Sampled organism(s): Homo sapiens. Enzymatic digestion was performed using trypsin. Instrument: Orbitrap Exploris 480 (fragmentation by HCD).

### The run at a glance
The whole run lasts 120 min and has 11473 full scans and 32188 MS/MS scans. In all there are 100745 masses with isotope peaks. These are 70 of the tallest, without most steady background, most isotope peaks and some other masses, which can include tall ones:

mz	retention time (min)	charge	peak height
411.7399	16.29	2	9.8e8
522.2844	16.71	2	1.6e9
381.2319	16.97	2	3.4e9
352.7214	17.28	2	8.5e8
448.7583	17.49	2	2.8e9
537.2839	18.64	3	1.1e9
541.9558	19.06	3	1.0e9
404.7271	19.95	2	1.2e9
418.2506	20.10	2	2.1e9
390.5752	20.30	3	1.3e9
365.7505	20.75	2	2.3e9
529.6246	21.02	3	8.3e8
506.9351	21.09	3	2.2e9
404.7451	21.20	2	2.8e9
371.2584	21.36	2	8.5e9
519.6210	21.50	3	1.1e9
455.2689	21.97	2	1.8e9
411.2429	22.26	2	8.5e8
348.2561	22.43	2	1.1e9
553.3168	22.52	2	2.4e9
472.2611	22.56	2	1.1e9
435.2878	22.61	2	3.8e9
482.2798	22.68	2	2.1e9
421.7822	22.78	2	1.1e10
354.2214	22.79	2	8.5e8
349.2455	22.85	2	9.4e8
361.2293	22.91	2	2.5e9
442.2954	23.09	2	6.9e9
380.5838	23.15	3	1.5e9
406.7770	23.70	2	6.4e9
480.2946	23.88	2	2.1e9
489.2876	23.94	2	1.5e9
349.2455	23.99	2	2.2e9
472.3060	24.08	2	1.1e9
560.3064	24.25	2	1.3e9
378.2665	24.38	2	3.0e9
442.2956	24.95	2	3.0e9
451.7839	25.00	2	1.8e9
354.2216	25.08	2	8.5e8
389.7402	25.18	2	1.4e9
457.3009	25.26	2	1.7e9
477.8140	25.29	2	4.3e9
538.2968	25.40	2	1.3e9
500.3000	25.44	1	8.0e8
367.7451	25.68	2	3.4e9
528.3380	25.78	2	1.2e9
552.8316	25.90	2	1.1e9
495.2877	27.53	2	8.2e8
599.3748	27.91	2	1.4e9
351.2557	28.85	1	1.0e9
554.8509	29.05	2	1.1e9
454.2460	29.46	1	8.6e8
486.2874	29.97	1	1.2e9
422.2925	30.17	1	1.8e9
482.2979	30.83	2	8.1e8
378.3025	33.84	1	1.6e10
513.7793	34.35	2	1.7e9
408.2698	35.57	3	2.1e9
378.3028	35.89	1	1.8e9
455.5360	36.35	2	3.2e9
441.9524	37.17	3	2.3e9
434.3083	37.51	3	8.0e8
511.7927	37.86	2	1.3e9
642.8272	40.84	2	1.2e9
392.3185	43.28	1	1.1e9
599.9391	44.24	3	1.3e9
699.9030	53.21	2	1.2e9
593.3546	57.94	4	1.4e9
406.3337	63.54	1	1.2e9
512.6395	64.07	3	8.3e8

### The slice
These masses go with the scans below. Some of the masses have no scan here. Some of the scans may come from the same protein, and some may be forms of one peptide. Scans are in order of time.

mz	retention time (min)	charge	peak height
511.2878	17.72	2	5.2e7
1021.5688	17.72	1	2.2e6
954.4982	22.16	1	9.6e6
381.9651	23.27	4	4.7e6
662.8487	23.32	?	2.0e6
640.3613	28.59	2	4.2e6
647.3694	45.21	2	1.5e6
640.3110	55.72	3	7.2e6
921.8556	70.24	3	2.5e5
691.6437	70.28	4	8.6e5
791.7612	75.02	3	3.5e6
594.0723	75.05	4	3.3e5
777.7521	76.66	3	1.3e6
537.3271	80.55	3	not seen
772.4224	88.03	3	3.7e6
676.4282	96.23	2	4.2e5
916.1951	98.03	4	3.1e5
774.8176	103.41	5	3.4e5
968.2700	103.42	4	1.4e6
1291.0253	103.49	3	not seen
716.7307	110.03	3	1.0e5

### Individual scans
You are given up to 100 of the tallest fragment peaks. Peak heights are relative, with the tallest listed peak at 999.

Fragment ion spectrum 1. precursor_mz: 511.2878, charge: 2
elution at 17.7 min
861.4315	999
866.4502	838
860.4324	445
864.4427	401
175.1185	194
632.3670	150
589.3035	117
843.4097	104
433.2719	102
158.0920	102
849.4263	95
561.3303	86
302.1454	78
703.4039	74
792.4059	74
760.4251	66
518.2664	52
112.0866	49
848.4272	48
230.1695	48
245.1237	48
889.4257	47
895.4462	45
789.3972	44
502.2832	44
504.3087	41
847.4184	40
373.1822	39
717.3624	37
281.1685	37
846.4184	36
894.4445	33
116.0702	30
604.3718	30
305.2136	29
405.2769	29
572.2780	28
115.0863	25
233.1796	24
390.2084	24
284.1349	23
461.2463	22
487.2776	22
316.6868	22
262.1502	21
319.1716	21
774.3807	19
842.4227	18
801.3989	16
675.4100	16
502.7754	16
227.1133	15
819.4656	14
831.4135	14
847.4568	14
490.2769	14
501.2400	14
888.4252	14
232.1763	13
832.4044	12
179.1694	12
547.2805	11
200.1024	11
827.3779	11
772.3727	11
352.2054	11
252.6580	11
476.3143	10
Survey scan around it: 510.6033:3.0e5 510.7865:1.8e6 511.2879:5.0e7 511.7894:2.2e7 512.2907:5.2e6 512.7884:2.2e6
Call: [TMTpro]-QAGAAGSR (confidence 99%)
Peak identities:
y1 175.1185
b4 632.3670
y7 589.3035
b1 433.2719
y1-NH3 158.0920
b3 561.3303
y3-NH3 302.1454
b5 703.4039
b6 760.4251
y6 518.2664
R-NH3 immonium 112.0866
y2-NH3 245.1237
precursor-H2O++ 502.2832
b2 504.3087
y4-NH3 373.1822
a4 604.3718
cleaved tag 305.2136
a1 405.2769
y7-NH3 572.2780
y4 390.2084
y5 461.2463
b2-NH3 487.2776
y2 262.1502
y3 319.1716
a5 675.4100
precursor-NH3++ 502.7754
a7 819.4656
b7 847.4568
y6-NH3 501.2400
AGA internal 200.1024
a2 476.3143

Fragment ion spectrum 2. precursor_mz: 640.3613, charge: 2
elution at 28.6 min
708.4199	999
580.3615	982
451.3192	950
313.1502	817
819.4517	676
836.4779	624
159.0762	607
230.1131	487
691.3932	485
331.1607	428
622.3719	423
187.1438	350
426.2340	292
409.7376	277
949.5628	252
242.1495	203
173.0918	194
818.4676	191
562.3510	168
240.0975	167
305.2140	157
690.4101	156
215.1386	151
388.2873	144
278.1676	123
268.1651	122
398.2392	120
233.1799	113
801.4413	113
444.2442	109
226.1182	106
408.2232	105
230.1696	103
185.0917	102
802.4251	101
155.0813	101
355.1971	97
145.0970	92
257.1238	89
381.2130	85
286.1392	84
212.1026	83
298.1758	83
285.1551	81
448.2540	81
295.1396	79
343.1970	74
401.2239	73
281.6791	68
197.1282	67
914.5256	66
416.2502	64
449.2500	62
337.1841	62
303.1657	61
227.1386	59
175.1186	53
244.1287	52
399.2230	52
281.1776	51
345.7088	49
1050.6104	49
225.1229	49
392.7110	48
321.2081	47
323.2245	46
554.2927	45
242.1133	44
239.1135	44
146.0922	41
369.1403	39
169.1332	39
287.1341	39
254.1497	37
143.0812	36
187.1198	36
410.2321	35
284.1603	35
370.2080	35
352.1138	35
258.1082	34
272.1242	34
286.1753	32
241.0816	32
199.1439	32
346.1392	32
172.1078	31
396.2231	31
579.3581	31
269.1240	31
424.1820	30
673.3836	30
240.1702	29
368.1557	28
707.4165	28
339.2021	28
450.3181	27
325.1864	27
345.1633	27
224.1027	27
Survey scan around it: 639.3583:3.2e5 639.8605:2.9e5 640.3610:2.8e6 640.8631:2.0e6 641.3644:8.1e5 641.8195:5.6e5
Call: SAATLQQEK[TMTpro] (confidence 99%)
Peak identities:
y3 708.4199
y2 580.3615
y1 451.3192
b4-H2O 313.1502
y4-NH3 819.4517
y4 836.4779
b2 159.0762
b3 230.1131
y3-NH3 691.3932
b4 331.1607
TL-CO internal 187.1438
b5-H2O 426.2340
y4-H2O++ 409.7376
y5 949.5628
LQ internal 242.1495
AT internal 173.0918
y4-H2O 818.4676
y2-H2O 562.3510
QE-H2O internal 240.0975
cleaved tag 305.2140
y3-H2O 690.4101
TL internal 215.1386
ATL-H2O internal 268.1651
b5 444.2442
AAT-H2O internal 226.1182
AT-H2O internal 155.0813
AT-CO internal 145.0970
QQ internal 257.1238
b3-H2O 212.1026
TLQ internal 343.1970
TL-H2O internal 197.1282
a5 416.2502
a4 303.1657
AAT internal 244.1287
y6 1050.6104
b6-H2O 554.2927
AA internal 143.0812
y4-NH3++ 410.2321
LQQ internal 370.2080
QE internal 258.1082
ATL internal 286.1753
TLQ-H2O internal 325.1864

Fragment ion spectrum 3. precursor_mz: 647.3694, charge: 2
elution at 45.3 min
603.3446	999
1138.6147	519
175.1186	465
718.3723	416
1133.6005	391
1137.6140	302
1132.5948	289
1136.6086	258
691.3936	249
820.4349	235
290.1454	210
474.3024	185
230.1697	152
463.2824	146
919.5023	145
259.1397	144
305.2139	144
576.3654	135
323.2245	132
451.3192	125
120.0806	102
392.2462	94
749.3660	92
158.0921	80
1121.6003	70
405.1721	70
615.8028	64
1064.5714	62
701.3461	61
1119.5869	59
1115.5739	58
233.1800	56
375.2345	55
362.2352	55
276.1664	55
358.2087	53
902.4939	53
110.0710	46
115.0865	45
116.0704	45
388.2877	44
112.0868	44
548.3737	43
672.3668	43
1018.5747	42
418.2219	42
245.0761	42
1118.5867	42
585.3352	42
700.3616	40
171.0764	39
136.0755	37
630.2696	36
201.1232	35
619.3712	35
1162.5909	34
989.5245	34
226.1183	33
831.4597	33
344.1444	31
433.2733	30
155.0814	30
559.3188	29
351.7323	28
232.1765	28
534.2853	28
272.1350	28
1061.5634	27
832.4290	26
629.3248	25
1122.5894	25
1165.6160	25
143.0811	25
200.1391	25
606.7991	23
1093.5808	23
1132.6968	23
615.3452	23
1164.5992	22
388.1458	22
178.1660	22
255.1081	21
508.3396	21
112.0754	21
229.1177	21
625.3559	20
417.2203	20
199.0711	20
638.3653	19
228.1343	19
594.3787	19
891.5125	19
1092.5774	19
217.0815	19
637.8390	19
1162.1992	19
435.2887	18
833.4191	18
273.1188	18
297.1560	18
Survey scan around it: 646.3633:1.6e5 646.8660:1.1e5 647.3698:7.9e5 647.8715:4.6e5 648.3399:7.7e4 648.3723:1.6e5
Call: [TMTpro]-SAIN[Deamidated]EVVTR (confidence 99%)
Peak identities:
y5 603.3446
y1 175.1186
y6 718.3723
b4 691.3936
b5 820.4349
y4 474.3024
b2 463.2824
b6 919.5023
y2-NH3 259.1397
cleaved tag 305.2139
b3 576.3654
b1 392.2462
y1-NH3 158.0921
y6-NH3 701.3461
y3 375.2345
y2 276.1664
y3-NH3 358.2087
y8 902.4939
R-NH3 immonium 112.0868
a3 548.3737
b7 1018.5747
N[Deamidated]E internal 245.0761
y5-H2O 585.3352
y6-H2O 700.3616
VT internal 201.1232
y7 831.4597
N[Deamidated]EV internal 344.1444
IN[Deamidated] internal 229.1177
precursor-H2O++ 638.3653
a6 891.5125
N[Deamidated]E-CO internal 217.0815
a2 435.2887

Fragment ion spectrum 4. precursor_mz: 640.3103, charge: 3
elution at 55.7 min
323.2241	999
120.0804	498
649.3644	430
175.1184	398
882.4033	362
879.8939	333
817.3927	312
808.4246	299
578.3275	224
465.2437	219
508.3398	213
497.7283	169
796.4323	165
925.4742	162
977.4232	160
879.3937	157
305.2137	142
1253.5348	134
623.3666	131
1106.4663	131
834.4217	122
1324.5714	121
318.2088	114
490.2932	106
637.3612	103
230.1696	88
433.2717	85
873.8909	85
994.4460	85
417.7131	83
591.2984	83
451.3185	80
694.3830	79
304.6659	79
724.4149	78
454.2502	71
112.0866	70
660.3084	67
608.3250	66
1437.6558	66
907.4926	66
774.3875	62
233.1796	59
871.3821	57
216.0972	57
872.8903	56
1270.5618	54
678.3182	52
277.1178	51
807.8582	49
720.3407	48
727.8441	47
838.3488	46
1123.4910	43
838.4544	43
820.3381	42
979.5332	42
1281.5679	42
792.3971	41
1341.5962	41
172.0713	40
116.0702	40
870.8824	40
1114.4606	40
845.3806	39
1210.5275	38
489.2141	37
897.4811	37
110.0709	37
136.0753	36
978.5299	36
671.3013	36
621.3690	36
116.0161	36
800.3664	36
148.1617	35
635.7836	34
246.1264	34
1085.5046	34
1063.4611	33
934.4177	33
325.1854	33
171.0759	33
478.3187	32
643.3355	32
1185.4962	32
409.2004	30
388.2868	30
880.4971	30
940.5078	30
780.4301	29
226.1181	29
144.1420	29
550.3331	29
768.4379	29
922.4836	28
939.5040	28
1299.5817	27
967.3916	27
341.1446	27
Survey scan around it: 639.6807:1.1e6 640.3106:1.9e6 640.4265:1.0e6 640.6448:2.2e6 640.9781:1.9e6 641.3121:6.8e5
Call: [TMTpro]-C[Carbamidomethyl]LAFEC[Carbamidomethyl]PENYRR (confidence 99%)
Peak identities:
F immonium 120.0804
b3 649.3644
y1 175.1184
y6-NH3 817.3927
b2 578.3275
b1 465.2437
y7++ 497.7283
b4 796.4323
b5 925.4742
y7-NH3 977.4232
cleaved tag 305.2137
y9-NH3 1253.5348
y8-NH3 1106.4663
y6 834.4217
y10-NH3 1324.5714
y7 994.4460
y6++ 417.7131
y4-NH3 591.2984
y4++ 304.6659
R-NH3 immonium 112.0866
PENYR internal 660.3084
y4 608.3250
y11-NH3 1437.6558
y9 1270.5618
FE internal 277.1178
y5-NH3 720.3407
y11++ 727.8441
y8 1123.4910
y10 1341.5962
y7-NH3++ 489.2141
a5 897.4811
Y immonium 136.0753
y10++ 671.3013
a3 621.3690
y9++ 635.7836
b6 1085.5046
y6-NH3++ 409.2004
a2 550.3331
a4 768.4379
PEN internal 341.1446

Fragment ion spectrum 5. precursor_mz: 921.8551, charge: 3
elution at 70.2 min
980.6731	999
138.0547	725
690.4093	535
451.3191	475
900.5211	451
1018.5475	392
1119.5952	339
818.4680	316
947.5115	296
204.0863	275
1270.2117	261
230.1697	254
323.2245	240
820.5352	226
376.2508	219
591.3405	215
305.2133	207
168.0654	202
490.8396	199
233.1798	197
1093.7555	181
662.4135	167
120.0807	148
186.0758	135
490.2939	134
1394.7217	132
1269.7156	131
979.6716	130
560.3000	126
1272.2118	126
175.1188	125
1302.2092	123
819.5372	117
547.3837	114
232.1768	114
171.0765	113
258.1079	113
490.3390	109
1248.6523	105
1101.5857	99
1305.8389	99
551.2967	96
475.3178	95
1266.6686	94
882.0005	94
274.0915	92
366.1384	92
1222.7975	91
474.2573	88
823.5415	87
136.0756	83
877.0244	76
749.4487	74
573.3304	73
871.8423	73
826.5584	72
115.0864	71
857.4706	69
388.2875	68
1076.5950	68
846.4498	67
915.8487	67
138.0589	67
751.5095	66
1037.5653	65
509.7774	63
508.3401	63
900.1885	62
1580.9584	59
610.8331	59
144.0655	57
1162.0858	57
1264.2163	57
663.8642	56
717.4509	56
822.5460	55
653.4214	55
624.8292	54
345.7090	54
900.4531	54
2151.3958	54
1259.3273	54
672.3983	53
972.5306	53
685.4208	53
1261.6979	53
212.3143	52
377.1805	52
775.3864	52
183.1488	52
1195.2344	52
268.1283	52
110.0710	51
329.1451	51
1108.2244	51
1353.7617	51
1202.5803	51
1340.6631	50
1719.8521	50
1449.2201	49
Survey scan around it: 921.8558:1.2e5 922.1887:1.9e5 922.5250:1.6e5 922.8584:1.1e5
Call: [TMTpro]-ANTVQEATFQM[Oxidation]ELPK[TMTpro]K[TMTpro] (confidence 99%)
Peak identities:
y3 980.6731
b4 690.4093
y1 451.3191
y10-NH3++ 900.5211
b7 1018.5475
b8 1119.5952
b5 818.4680
b6 947.5115
b1 376.2508
b3 591.3405
cleaved tag 305.2133
y3++ 490.8396
y4 1093.7555
a4 662.4135
F immonium 120.0807
b2 490.2939
b10 1394.7217
y4++ 547.3837
QE internal 258.1079
b9-H2O 1248.6523
b8-H2O 1101.5857
y6-CH4SO 1305.8389
b9 1266.6686
y5 1222.7975
y7++ 749.4487
b3-H2O 573.3304
precursor-H2O+++ 915.8487
y8-CH4SO 1580.9584
y7-CH4SO++ 717.4509
y6-CH4SO++ 653.4214
b4-H2O 672.3983
y6++ 685.4208
TFQ internal 377.1805
QEA internal 329.1451

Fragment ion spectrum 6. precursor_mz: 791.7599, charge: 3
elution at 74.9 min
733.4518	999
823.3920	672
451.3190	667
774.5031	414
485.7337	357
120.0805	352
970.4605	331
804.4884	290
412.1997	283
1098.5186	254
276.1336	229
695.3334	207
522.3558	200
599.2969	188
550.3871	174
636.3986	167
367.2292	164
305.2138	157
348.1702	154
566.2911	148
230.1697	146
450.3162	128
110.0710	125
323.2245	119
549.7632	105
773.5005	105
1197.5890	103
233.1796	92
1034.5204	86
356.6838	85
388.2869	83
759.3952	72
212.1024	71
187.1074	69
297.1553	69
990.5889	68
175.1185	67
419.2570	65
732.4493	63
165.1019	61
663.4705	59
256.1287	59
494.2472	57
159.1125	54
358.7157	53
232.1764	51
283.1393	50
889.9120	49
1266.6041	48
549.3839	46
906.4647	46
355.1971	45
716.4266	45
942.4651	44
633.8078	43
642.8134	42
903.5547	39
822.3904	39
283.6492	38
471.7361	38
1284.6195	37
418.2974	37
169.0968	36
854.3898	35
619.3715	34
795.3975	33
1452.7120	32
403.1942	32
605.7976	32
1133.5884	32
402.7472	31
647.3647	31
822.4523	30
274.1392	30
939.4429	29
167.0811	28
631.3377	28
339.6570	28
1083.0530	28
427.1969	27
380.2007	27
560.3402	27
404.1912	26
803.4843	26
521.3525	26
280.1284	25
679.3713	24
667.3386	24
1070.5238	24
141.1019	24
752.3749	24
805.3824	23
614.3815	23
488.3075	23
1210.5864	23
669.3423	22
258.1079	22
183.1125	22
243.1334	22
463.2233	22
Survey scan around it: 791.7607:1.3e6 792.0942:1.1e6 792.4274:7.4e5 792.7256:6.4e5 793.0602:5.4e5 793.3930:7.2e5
Call: [TMTpro]-NM[Oxidation]EQFQVSVSVAPNAK[TMTpro] (confidence 99%)
Peak identities:
y4 733.4518
b4 823.3920
y1 451.3190
F immonium 120.0805
b5 970.4605
y5 804.4884
b6 1098.5186
QF internal 276.1336
b3 695.3334
y2 522.3558
y3 636.3986
y4++ 367.2292
cleaved tag 305.2138
b2 566.2911
b7 1197.5890
b6-CH4SO 1034.5204
b4-CH4SO 759.3952
PN internal 212.1024
VS internal 187.1074
y7 990.5889
b1 419.2570
SVS-H2O internal 256.1287
VS-CO internal 159.1125
y4-NH3++ 358.7157
APN internal 283.1393
b8-H2O 1266.6041
b5-CH4SO 906.4647
SVAP internal 355.1971
y4-NH3 716.4266
a5 942.4651
y6 903.5547
b8 1284.6195
AP internal 169.0968
y3-NH3 619.3715
a4 795.3975
b10-H2O 1452.7120
b7-CH4SO 1133.5884
y5++ 402.7472
SVS internal 274.1392
b3-CH4SO 631.3377
QFQ internal 404.1912
a3 667.3386
a6 1070.5238
AP-CO internal 141.1019
b4-H2O 805.3824
EQ internal 258.1079

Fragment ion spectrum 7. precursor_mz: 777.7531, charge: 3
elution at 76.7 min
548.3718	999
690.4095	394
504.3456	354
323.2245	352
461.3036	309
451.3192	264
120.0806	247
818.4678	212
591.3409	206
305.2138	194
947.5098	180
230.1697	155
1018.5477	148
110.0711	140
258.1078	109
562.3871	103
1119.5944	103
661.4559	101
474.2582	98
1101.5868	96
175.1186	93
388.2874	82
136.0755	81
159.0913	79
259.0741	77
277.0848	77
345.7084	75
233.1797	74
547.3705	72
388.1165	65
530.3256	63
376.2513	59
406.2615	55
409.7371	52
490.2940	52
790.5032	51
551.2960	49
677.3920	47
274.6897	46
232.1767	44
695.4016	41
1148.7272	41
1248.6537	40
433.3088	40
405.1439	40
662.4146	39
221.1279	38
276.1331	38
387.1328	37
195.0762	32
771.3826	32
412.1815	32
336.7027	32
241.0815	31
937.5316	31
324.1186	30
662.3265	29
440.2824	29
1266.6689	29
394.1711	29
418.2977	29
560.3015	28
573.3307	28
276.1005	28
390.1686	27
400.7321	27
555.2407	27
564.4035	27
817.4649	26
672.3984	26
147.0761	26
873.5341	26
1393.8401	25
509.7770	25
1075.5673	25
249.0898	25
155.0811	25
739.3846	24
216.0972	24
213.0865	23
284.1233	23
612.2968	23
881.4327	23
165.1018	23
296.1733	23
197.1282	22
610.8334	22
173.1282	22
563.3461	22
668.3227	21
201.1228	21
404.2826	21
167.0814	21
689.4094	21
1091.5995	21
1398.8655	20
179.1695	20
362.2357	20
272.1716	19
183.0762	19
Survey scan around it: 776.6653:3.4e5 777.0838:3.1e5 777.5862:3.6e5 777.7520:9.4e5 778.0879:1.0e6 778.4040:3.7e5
Against scan 5, the neutral mass is about 432.31 Da lighter. Shared peaks include scan 5's b3, b4, b5, b6, b7, b8, b9 and y1. Moved by the same mass, divided by the ion's charge: that scan's y3 to 548.3718 (y2 here), y3++ to 274.6897 (y2++ here), y4 to 661.4559 (y3 here), y5 to 790.5032 (y4 here).
Call: [TMTpro]-ANTVQEATFQM[Oxidation]ELPK[TMTpro] (confidence 99%)
Peak identities:
y2 548.3718
b4 690.4095
y1 451.3192
F immonium 120.0806
b5 818.4678
b3 591.3409
cleaved tag 305.2138
b6 947.5098
b7 1018.5477
QE internal 258.1078
b8 1119.5944
y3 661.4559
b8-H2O 1101.5868
M[Oxidation]E-H2O internal 259.0741
M[Oxidation]E internal 277.0848
b1 376.2513
b2 490.2940
y4 790.5032
y2++ 274.6897
b9-H2O 1248.6537
y1-H2O 433.3088
QM[Oxidation]E internal 405.1439
a4 662.4146
FQ internal 276.1331
QM[Oxidation]E-H2O internal 387.1328
y5 937.5316
b9 1266.6689
b3-H2O 573.3307
QM[Oxidation] internal 276.1005
M[Oxidation]EL internal 390.1686
b4-H2O 672.3984
y5-CH4SO 873.5341
M[Oxidation]E-CO internal 249.0898
NT internal 216.0972
TV-CO internal 173.1282
a3 563.3461
TV internal 201.1228
a8 1091.5995

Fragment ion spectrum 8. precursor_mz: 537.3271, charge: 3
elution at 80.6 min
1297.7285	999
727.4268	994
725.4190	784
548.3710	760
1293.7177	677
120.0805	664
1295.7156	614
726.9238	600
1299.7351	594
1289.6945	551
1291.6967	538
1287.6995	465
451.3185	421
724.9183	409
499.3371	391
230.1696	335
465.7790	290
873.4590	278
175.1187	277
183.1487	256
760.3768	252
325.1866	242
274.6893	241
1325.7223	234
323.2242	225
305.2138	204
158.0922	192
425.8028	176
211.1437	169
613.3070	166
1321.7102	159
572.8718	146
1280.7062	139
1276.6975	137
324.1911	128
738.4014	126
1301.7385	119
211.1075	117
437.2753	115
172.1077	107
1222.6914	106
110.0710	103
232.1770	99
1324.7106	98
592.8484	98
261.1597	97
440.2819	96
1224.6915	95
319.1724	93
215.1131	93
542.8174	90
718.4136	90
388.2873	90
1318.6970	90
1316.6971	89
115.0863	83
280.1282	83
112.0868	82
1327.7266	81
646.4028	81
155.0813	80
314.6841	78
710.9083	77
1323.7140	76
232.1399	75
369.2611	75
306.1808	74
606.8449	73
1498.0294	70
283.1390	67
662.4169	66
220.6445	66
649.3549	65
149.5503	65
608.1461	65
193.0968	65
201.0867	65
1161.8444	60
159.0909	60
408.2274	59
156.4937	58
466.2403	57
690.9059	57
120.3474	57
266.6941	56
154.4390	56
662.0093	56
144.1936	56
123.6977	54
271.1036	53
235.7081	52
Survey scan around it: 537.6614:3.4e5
Call: [TMTpro]-K[TMTpro]LFFFSGR (confidence 99%)
Peak identities:
F immonium 120.0805
b3++ 499.3371
y7 873.4590
y1 175.1187
y6 760.3768
cleaved tag 305.2138
y1-NH3 158.0922
b2++ 425.8028
y5 613.3070
b4++ 572.8718
y3 319.1724
y2-NH3 215.1131
R-NH3 immonium 112.0868
b5++ 646.4028
y2 232.1399
b1++ 369.2611
y4 466.2403

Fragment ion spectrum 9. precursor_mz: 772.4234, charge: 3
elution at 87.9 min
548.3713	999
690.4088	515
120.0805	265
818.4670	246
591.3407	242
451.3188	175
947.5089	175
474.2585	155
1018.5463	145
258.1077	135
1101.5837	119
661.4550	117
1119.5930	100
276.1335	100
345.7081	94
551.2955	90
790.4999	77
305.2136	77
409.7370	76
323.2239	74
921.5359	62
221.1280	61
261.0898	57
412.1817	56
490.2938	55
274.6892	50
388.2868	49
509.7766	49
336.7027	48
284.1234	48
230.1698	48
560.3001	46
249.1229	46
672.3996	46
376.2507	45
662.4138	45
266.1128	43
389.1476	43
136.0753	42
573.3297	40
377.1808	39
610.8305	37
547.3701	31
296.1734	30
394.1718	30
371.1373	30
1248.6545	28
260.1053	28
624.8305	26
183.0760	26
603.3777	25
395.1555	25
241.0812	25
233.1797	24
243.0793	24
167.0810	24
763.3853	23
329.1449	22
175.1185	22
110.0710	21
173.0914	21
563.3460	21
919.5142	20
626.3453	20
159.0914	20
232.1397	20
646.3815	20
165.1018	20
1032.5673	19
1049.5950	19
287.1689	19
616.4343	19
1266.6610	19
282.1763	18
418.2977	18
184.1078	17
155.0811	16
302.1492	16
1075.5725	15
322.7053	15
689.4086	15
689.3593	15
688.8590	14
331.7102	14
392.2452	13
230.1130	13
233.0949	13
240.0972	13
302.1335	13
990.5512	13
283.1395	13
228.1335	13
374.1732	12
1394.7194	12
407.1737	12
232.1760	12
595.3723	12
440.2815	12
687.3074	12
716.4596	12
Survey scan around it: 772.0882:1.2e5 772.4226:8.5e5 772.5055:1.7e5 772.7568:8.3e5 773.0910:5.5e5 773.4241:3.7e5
Compared with scan 7, this peptide measures about 15.99 Da lighter. The peaks in common include scan 7's b7, b8, b9, y1, y2, y2++, y3 and y4. Moved by the same mass: that scan's y5 to 921.5359.
Call: [TMTpro]-ANTVQEATFQMELPK[TMTpro] (confidence 99%)
Peak identities:
y2 548.3713
b4 690.4088
F immonium 120.0805
b5 818.4670
b3 591.3407
y1 451.3188
b6 947.5089
b7 1018.5463
QE internal 258.1077
b8-H2O 1101.5837
y3 661.4550
b8 1119.5930
FQ internal 276.1335
y4 790.4999
cleaved tag 305.2136
y5 921.5359
TF-CO internal 221.1280
ME internal 261.0898
b2 490.2938
y2++ 274.6892
EAT-H2O internal 284.1234
TF internal 249.1229
b4-H2O 672.3996
b1 376.2507
a4 662.4138
QME internal 389.1476
b3-H2O 573.3297
TFQ internal 377.1808
QME-H2O internal 371.1373
b9-H2O 1248.6545
QM internal 260.1053
ME-H2O internal 243.0793
QEA internal 329.1449
AT internal 173.0914
a3 563.3460
a6 919.5142
y6-NH3 1032.5673
y6 1049.5950
b9 1266.6610
AT-H2O internal 155.0811
QE-CO internal 230.1130
ME-CO internal 233.0949
QE-H2O internal 240.0972
EAT internal 302.1335
a7 990.5512
VQ internal 228.1335
MEL internal 374.1732
b10 1394.7194
FQM internal 407.1737

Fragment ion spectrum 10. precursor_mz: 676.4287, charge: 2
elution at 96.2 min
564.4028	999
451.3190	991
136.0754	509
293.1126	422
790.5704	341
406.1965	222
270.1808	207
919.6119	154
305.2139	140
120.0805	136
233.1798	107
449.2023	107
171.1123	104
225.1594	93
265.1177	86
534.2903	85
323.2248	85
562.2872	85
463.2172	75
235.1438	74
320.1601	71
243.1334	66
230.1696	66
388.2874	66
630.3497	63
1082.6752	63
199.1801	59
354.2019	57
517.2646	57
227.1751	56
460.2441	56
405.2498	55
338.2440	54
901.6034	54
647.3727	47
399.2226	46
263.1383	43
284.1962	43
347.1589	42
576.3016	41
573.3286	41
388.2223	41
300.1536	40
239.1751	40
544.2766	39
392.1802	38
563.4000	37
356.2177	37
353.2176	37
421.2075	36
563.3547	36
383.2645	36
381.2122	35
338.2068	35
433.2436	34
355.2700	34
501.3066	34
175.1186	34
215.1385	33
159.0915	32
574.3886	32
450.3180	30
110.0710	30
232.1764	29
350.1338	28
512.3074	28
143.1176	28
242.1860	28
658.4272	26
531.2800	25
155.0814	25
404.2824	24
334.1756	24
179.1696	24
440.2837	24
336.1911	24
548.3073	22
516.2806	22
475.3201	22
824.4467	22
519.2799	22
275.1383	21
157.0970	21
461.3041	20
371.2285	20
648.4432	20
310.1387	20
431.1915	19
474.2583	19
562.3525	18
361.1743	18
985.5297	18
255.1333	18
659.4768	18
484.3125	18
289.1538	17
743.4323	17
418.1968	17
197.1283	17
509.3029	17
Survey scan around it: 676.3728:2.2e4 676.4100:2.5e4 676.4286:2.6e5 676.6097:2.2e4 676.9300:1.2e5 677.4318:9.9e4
Call: LGVYELLLK[TMTpro] (confidence 99%)
Peak identities:
y2 564.4028
y1 451.3190
Y immonium 136.0754
YE internal 293.1126
y4 790.5704
YEL internal 406.1965
b3 270.1808
y5 919.6119
cleaved tag 305.2139
GVYE internal 449.2023
b2 171.1123
YE-CO internal 265.1177
a5 534.2903
b5 562.2872
VY-CO internal 235.1438
GVY internal 320.1601
EL internal 243.1334
y6 1082.6752
LL-CO internal 199.1801
LL internal 227.1751
a4 405.2498
y5-H2O 901.6034
VY internal 263.1383
b5-H2O 544.2766
VYE internal 392.1802
ELL internal 356.2177
ELL-H2O internal 338.2068
b4 433.2436
EL-CO internal 215.1385
a2 143.1176
a3 242.1860
YELL internal 519.2799
GV internal 157.0970
y3-H2O 659.4768

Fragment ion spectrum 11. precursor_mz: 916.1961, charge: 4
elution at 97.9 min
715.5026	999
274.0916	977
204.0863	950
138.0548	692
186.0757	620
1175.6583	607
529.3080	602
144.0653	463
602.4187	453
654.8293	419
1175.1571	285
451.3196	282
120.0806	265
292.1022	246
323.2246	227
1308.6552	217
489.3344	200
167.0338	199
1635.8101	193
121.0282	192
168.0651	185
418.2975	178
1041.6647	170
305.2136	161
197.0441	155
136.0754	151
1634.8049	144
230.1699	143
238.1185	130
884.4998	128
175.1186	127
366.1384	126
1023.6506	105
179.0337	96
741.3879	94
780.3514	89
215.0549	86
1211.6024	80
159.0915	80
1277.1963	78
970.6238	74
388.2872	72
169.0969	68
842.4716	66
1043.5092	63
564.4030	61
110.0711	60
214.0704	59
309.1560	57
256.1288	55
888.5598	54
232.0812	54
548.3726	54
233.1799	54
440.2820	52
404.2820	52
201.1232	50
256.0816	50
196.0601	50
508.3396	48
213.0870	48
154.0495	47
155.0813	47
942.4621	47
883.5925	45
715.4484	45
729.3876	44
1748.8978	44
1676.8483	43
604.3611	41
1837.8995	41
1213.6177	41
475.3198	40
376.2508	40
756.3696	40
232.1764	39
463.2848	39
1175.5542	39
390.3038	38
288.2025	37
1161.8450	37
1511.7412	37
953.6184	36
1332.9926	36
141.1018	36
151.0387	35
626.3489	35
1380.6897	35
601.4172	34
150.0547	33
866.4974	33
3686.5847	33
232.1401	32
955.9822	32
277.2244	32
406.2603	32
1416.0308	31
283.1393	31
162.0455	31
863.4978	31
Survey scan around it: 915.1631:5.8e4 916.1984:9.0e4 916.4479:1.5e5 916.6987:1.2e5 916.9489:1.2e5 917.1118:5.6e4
Call: [TMTpro]-LAILPASAPPATSNPDPAVSR plus O-linked sugar of composition HexNAc2Hex2NeuAc2 (+1312.455 Da), site not determined (confidence 90%)
Peak identities:
b4 715.5026
ox NeuAc-H2O 274.0916
ox HexNAc 204.0863
ox HexNAc fragment 138.0548
ox HexNAc-H2O 186.0757
Y0++ 13C 1175.6583
y5 529.3080
ox HexNAc fragment 144.0653
b3 602.4187
y13++ 654.8293
Y0++ 1175.1571
ox NeuAc 292.1022
y13 1308.6552
b2 489.3344
y17 13C 1635.8101
ox HexNAc-2H2O 168.0651
b1 418.2975
b8 1041.6647
cleaved tag 305.2136
y17 1634.8049
PAS-H2O internal 238.1185
y1 175.1186
ox HexHexNAc 366.1384
b8-H2O 1023.6506
y7 741.3879
y12 1211.6024
b7 970.6238
PA internal 169.0969
y10 1043.5092
PAS internal 256.1288
PD internal 213.0870
y9 942.4621
b6 883.5925
a1 390.3038
PA-CO internal 141.1018

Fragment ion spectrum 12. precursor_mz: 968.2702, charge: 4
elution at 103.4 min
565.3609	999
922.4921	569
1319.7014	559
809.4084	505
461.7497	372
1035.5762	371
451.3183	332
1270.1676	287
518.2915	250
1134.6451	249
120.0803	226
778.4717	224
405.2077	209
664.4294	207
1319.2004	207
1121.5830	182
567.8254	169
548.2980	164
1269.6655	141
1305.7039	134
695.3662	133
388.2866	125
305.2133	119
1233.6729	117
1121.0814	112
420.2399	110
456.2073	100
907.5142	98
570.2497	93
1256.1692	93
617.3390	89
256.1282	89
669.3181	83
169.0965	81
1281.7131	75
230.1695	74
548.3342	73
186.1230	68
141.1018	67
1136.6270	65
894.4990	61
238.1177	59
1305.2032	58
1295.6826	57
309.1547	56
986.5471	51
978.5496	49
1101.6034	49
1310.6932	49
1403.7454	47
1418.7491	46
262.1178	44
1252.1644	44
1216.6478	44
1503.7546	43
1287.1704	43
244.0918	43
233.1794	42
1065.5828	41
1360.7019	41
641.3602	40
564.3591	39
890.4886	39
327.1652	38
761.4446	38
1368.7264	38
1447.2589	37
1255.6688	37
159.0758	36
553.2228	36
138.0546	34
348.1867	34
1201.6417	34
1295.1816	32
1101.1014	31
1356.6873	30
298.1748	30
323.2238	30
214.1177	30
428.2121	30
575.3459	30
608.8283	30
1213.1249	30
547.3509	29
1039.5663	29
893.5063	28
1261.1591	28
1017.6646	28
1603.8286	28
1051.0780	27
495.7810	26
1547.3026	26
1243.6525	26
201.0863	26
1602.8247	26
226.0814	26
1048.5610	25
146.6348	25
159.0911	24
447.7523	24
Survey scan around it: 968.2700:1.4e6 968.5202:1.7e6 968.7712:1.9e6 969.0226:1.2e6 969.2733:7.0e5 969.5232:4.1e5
Call: [TMTpro]-DQFNLIVFSTEATQWRPSLVPASAENVNK[TMTpro] (confidence 99%)
Peak identities:
y2 565.3609
b5 922.4921
b20++ 13C 1319.7014
b4 809.4084
b6 1035.5762
y1 451.3183
b19++ 13C 1270.1676
b7 1134.6451
F immonium 120.0803
y4 778.4717
y3 664.4294
b20++ 1319.2004
b16++ 13C 1121.5830
b2 548.2980
b19++ 1269.6655
b3 695.3662
cleaved tag 305.2133
y9 1233.6729
b16++ 1121.0814
b1 420.2399
PASAE internal 456.2073
y5 907.5142
PASAEN internal 570.2497
y9++ 617.3390
PAS internal 256.1282
PA internal 169.0965
b8 1281.7131
y2-NH3 548.3342
NV-CO internal 186.1230
PA-CO internal 141.1018
y8 1136.6270
a5 894.4990
PAS-H2O internal 238.1177
y21++ 13C 1295.6826
y15++ 986.5471
y6 978.5496
y17++ 13C 1101.6034
b20-NH3++ 1310.6932
FN internal 262.1178
y9-NH3 1216.6478
EN internal 244.0918
y7 1065.5828
y5-NH3 890.4886
PASA internal 327.1652
y4-NH3 761.4446
AS internal 159.0758
y21++ 1295.1816
y17++ 1101.1014
PSL internal 298.1748
NV internal 214.1177
y9-NH3++ 608.8283
b18++ 1213.1249
y2-H2O 547.3509
y14++ 893.5063
b19-NH3++ 1261.1591
b26++ 1603.8286
EA internal 201.0863
EN-H2O internal 226.0814
y7-NH3 1048.5610
W immonium 159.0911

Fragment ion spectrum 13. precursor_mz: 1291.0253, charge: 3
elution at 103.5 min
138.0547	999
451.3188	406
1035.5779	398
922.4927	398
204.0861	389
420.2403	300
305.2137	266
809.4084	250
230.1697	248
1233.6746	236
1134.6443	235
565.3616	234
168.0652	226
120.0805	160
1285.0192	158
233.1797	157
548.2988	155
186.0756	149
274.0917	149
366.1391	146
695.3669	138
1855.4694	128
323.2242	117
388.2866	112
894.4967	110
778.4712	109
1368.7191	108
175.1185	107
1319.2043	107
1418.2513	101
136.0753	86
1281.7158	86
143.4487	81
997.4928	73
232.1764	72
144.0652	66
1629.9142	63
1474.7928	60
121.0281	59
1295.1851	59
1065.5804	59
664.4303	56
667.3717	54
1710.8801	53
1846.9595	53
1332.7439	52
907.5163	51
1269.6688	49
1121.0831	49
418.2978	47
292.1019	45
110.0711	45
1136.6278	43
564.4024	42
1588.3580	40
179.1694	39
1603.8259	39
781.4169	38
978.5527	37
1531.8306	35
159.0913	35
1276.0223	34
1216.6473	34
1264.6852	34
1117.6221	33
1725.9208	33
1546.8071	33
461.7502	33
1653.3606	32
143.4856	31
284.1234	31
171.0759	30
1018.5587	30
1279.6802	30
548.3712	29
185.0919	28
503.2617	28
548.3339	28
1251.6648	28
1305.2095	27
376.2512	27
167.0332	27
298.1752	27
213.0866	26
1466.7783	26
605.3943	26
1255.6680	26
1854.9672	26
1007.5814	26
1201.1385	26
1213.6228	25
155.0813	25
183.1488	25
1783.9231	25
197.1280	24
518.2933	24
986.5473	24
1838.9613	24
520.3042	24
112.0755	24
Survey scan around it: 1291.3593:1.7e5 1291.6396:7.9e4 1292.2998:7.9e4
Call: [TMTpro]-DQFNLIVFSTEATQWRPSLVPASAENVNK[TMTpro] selected as M+1 (confidence 99%)
Peak identities:
y1 451.3188
b6 1035.5779
b5 922.4927
b1 420.2403
cleaved tag 305.2137
b4 809.4084
y9 1233.6746
b7 1134.6443
y2 565.3616
F immonium 120.0805
precursor-NH3+++ 1285.0192
b2 548.2988
b3 695.3669
a5 894.4967
y4 778.4712
y22++ 1368.7191
b20++ 1319.2043
y23++ 1418.2513
b8 1281.7158
y13 1629.9142
y24++ 1474.7928
y21++ 1295.1851
y7 1065.5804
y3 664.4303
a3 667.3717
y10 1332.7439
y5 907.5163
b19++ 1269.6688
b16++ 1121.0831
y8 1136.6278
y26++ 1588.3580
b26++ 1603.8259
a4 781.4169
y6 978.5527
W immonium 159.0913
y9-NH3 1216.6473
b8-NH3 1264.6852
b7-NH3 1117.6221
y28++ 1725.9208
b25++ 1546.8071
b27++ 1653.3606
b6-NH3 1018.5587
PS internal 185.0919
QFNL internal 503.2617
y2-NH3 548.3339
y20++ 1251.6648
PSL internal 298.1752
a6 1007.5814
y19++ 1201.1385
VP internal 197.1280
y15++ 986.5473
a2 520.3042

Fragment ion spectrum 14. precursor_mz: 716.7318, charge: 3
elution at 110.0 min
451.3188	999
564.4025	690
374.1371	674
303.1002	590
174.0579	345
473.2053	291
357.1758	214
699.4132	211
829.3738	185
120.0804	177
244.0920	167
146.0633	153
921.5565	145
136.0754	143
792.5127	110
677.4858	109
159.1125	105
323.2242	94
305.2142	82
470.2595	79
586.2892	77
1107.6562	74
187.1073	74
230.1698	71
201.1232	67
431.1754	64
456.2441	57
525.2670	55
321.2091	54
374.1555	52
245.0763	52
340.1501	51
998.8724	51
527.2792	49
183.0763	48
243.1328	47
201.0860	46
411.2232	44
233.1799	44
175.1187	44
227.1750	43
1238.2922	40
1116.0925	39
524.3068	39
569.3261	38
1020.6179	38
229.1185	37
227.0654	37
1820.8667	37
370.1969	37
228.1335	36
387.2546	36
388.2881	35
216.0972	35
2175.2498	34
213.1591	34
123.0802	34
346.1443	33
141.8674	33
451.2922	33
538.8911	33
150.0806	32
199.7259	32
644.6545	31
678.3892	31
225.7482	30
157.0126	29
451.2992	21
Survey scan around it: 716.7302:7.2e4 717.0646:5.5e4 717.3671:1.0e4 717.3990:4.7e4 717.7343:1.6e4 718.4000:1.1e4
Call: [Acetyl]-MEAVLNELVSVEDLLK[TMTpro] (confidence 99%)
Peak identities:
y1 451.3188
y2 564.4025
b3 374.1371
b2 303.1002
b1 174.0579
b4 473.2053
LNE internal 357.1758
b7 829.3738
NE internal 244.0920
a1 146.0633
y5 921.5565
y4 792.5127
y3 677.4858
VS-CO internal 159.1125
cleaved tag 305.2142
LNEL internal 470.2595
b5 586.2892
y7 1107.6562
VS internal 187.1073
VE-CO internal 201.1232
SVED internal 431.1754
VLNE internal 456.2441
ED internal 245.0763
EA-H2O internal 183.0763
EL internal 243.1328
EA internal 201.0860
LL internal 227.1750
y6 1020.6179
VE internal 229.1185
ED-H2O internal 227.0654
LN internal 228.1335
NE-CO internal 216.0972
VL internal 213.1591
a3 346.1443

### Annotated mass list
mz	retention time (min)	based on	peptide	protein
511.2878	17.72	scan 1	[TMTpro]-QAGAAGSR	ITIH4
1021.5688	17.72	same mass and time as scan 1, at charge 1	[TMTpro]-QAGAAGSR	ITIH4
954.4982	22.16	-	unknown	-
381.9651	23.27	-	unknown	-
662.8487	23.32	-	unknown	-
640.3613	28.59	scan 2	SAATLQQEK[TMTpro]	FBLN1
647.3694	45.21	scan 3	[TMTpro]-SAIN[Deamidated]EVVTR	RPL31
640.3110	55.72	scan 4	[TMTpro]-C[Carbamidomethyl]LAFEC[Carbamidomethyl]PENYRR	FBLN1
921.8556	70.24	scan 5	[TMTpro]-ANTVQEATFQM[Oxidation]ELPK[TMTpro]K[TMTpro]	ITIH4
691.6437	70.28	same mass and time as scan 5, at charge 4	[TMTpro]-ANTVQEATFQM[Oxidation]ELPK[TMTpro]K[TMTpro]	ITIH4
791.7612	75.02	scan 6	[TMTpro]-NM[Oxidation]EQFQVSVSVAPNAK[TMTpro]	ITIH4
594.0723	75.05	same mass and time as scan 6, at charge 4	[TMTpro]-NM[Oxidation]EQFQVSVSVAPNAK[TMTpro]	ITIH4
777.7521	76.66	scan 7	[TMTpro]-ANTVQEATFQM[Oxidation]ELPK[TMTpro]	ITIH4
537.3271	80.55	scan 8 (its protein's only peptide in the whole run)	[TMTpro]-K[TMTpro]LFFFSGR	MMP9 (rests on one peptide)
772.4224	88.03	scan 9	[TMTpro]-ANTVQEATFQMELPK[TMTpro]	ITIH4
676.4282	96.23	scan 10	LGVYELLLK[TMTpro]	ITIH4
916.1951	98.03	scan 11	[TMTpro]-LAILPASAPPATSNPDPAVSR and O-linked sugar of composition HexNAc2Hex2NeuAc2 (+1312.455 Da), position not fixed by the fragments	ITIH4
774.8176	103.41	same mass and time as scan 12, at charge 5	[TMTpro]-DQFNLIVFSTEATQWRPSLVPASAENVNK[TMTpro]	ITIH4
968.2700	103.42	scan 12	[TMTpro]-DQFNLIVFSTEATQWRPSLVPASAENVNK[TMTpro]	ITIH4
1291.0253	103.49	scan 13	[TMTpro]-DQFNLIVFSTEATQWRPSLVPASAENVNK[TMTpro] selected as M+1	ITIH4
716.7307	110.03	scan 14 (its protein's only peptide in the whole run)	[Acetyl]-MEAVLNELVSVEDLLK[TMTpro]	FIS1 (rests on one peptide)

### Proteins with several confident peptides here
- Scans 1, 5, 6, 7, 9, 10, 11, 12 and 13: 7 peptides of Inter-alpha-trypsin inhibitor heavy chain H4 (ITIH4, Q14624). These scans cover residues 61-76, 124-139, 154-162, 308-336, 650-657 and 690-710 of its 930 residues.
- Scans 2 and 4: 2 peptides of Fibulin-1 (FBLN1, P23142). These scans cover residues 551-571 of its 703 residues.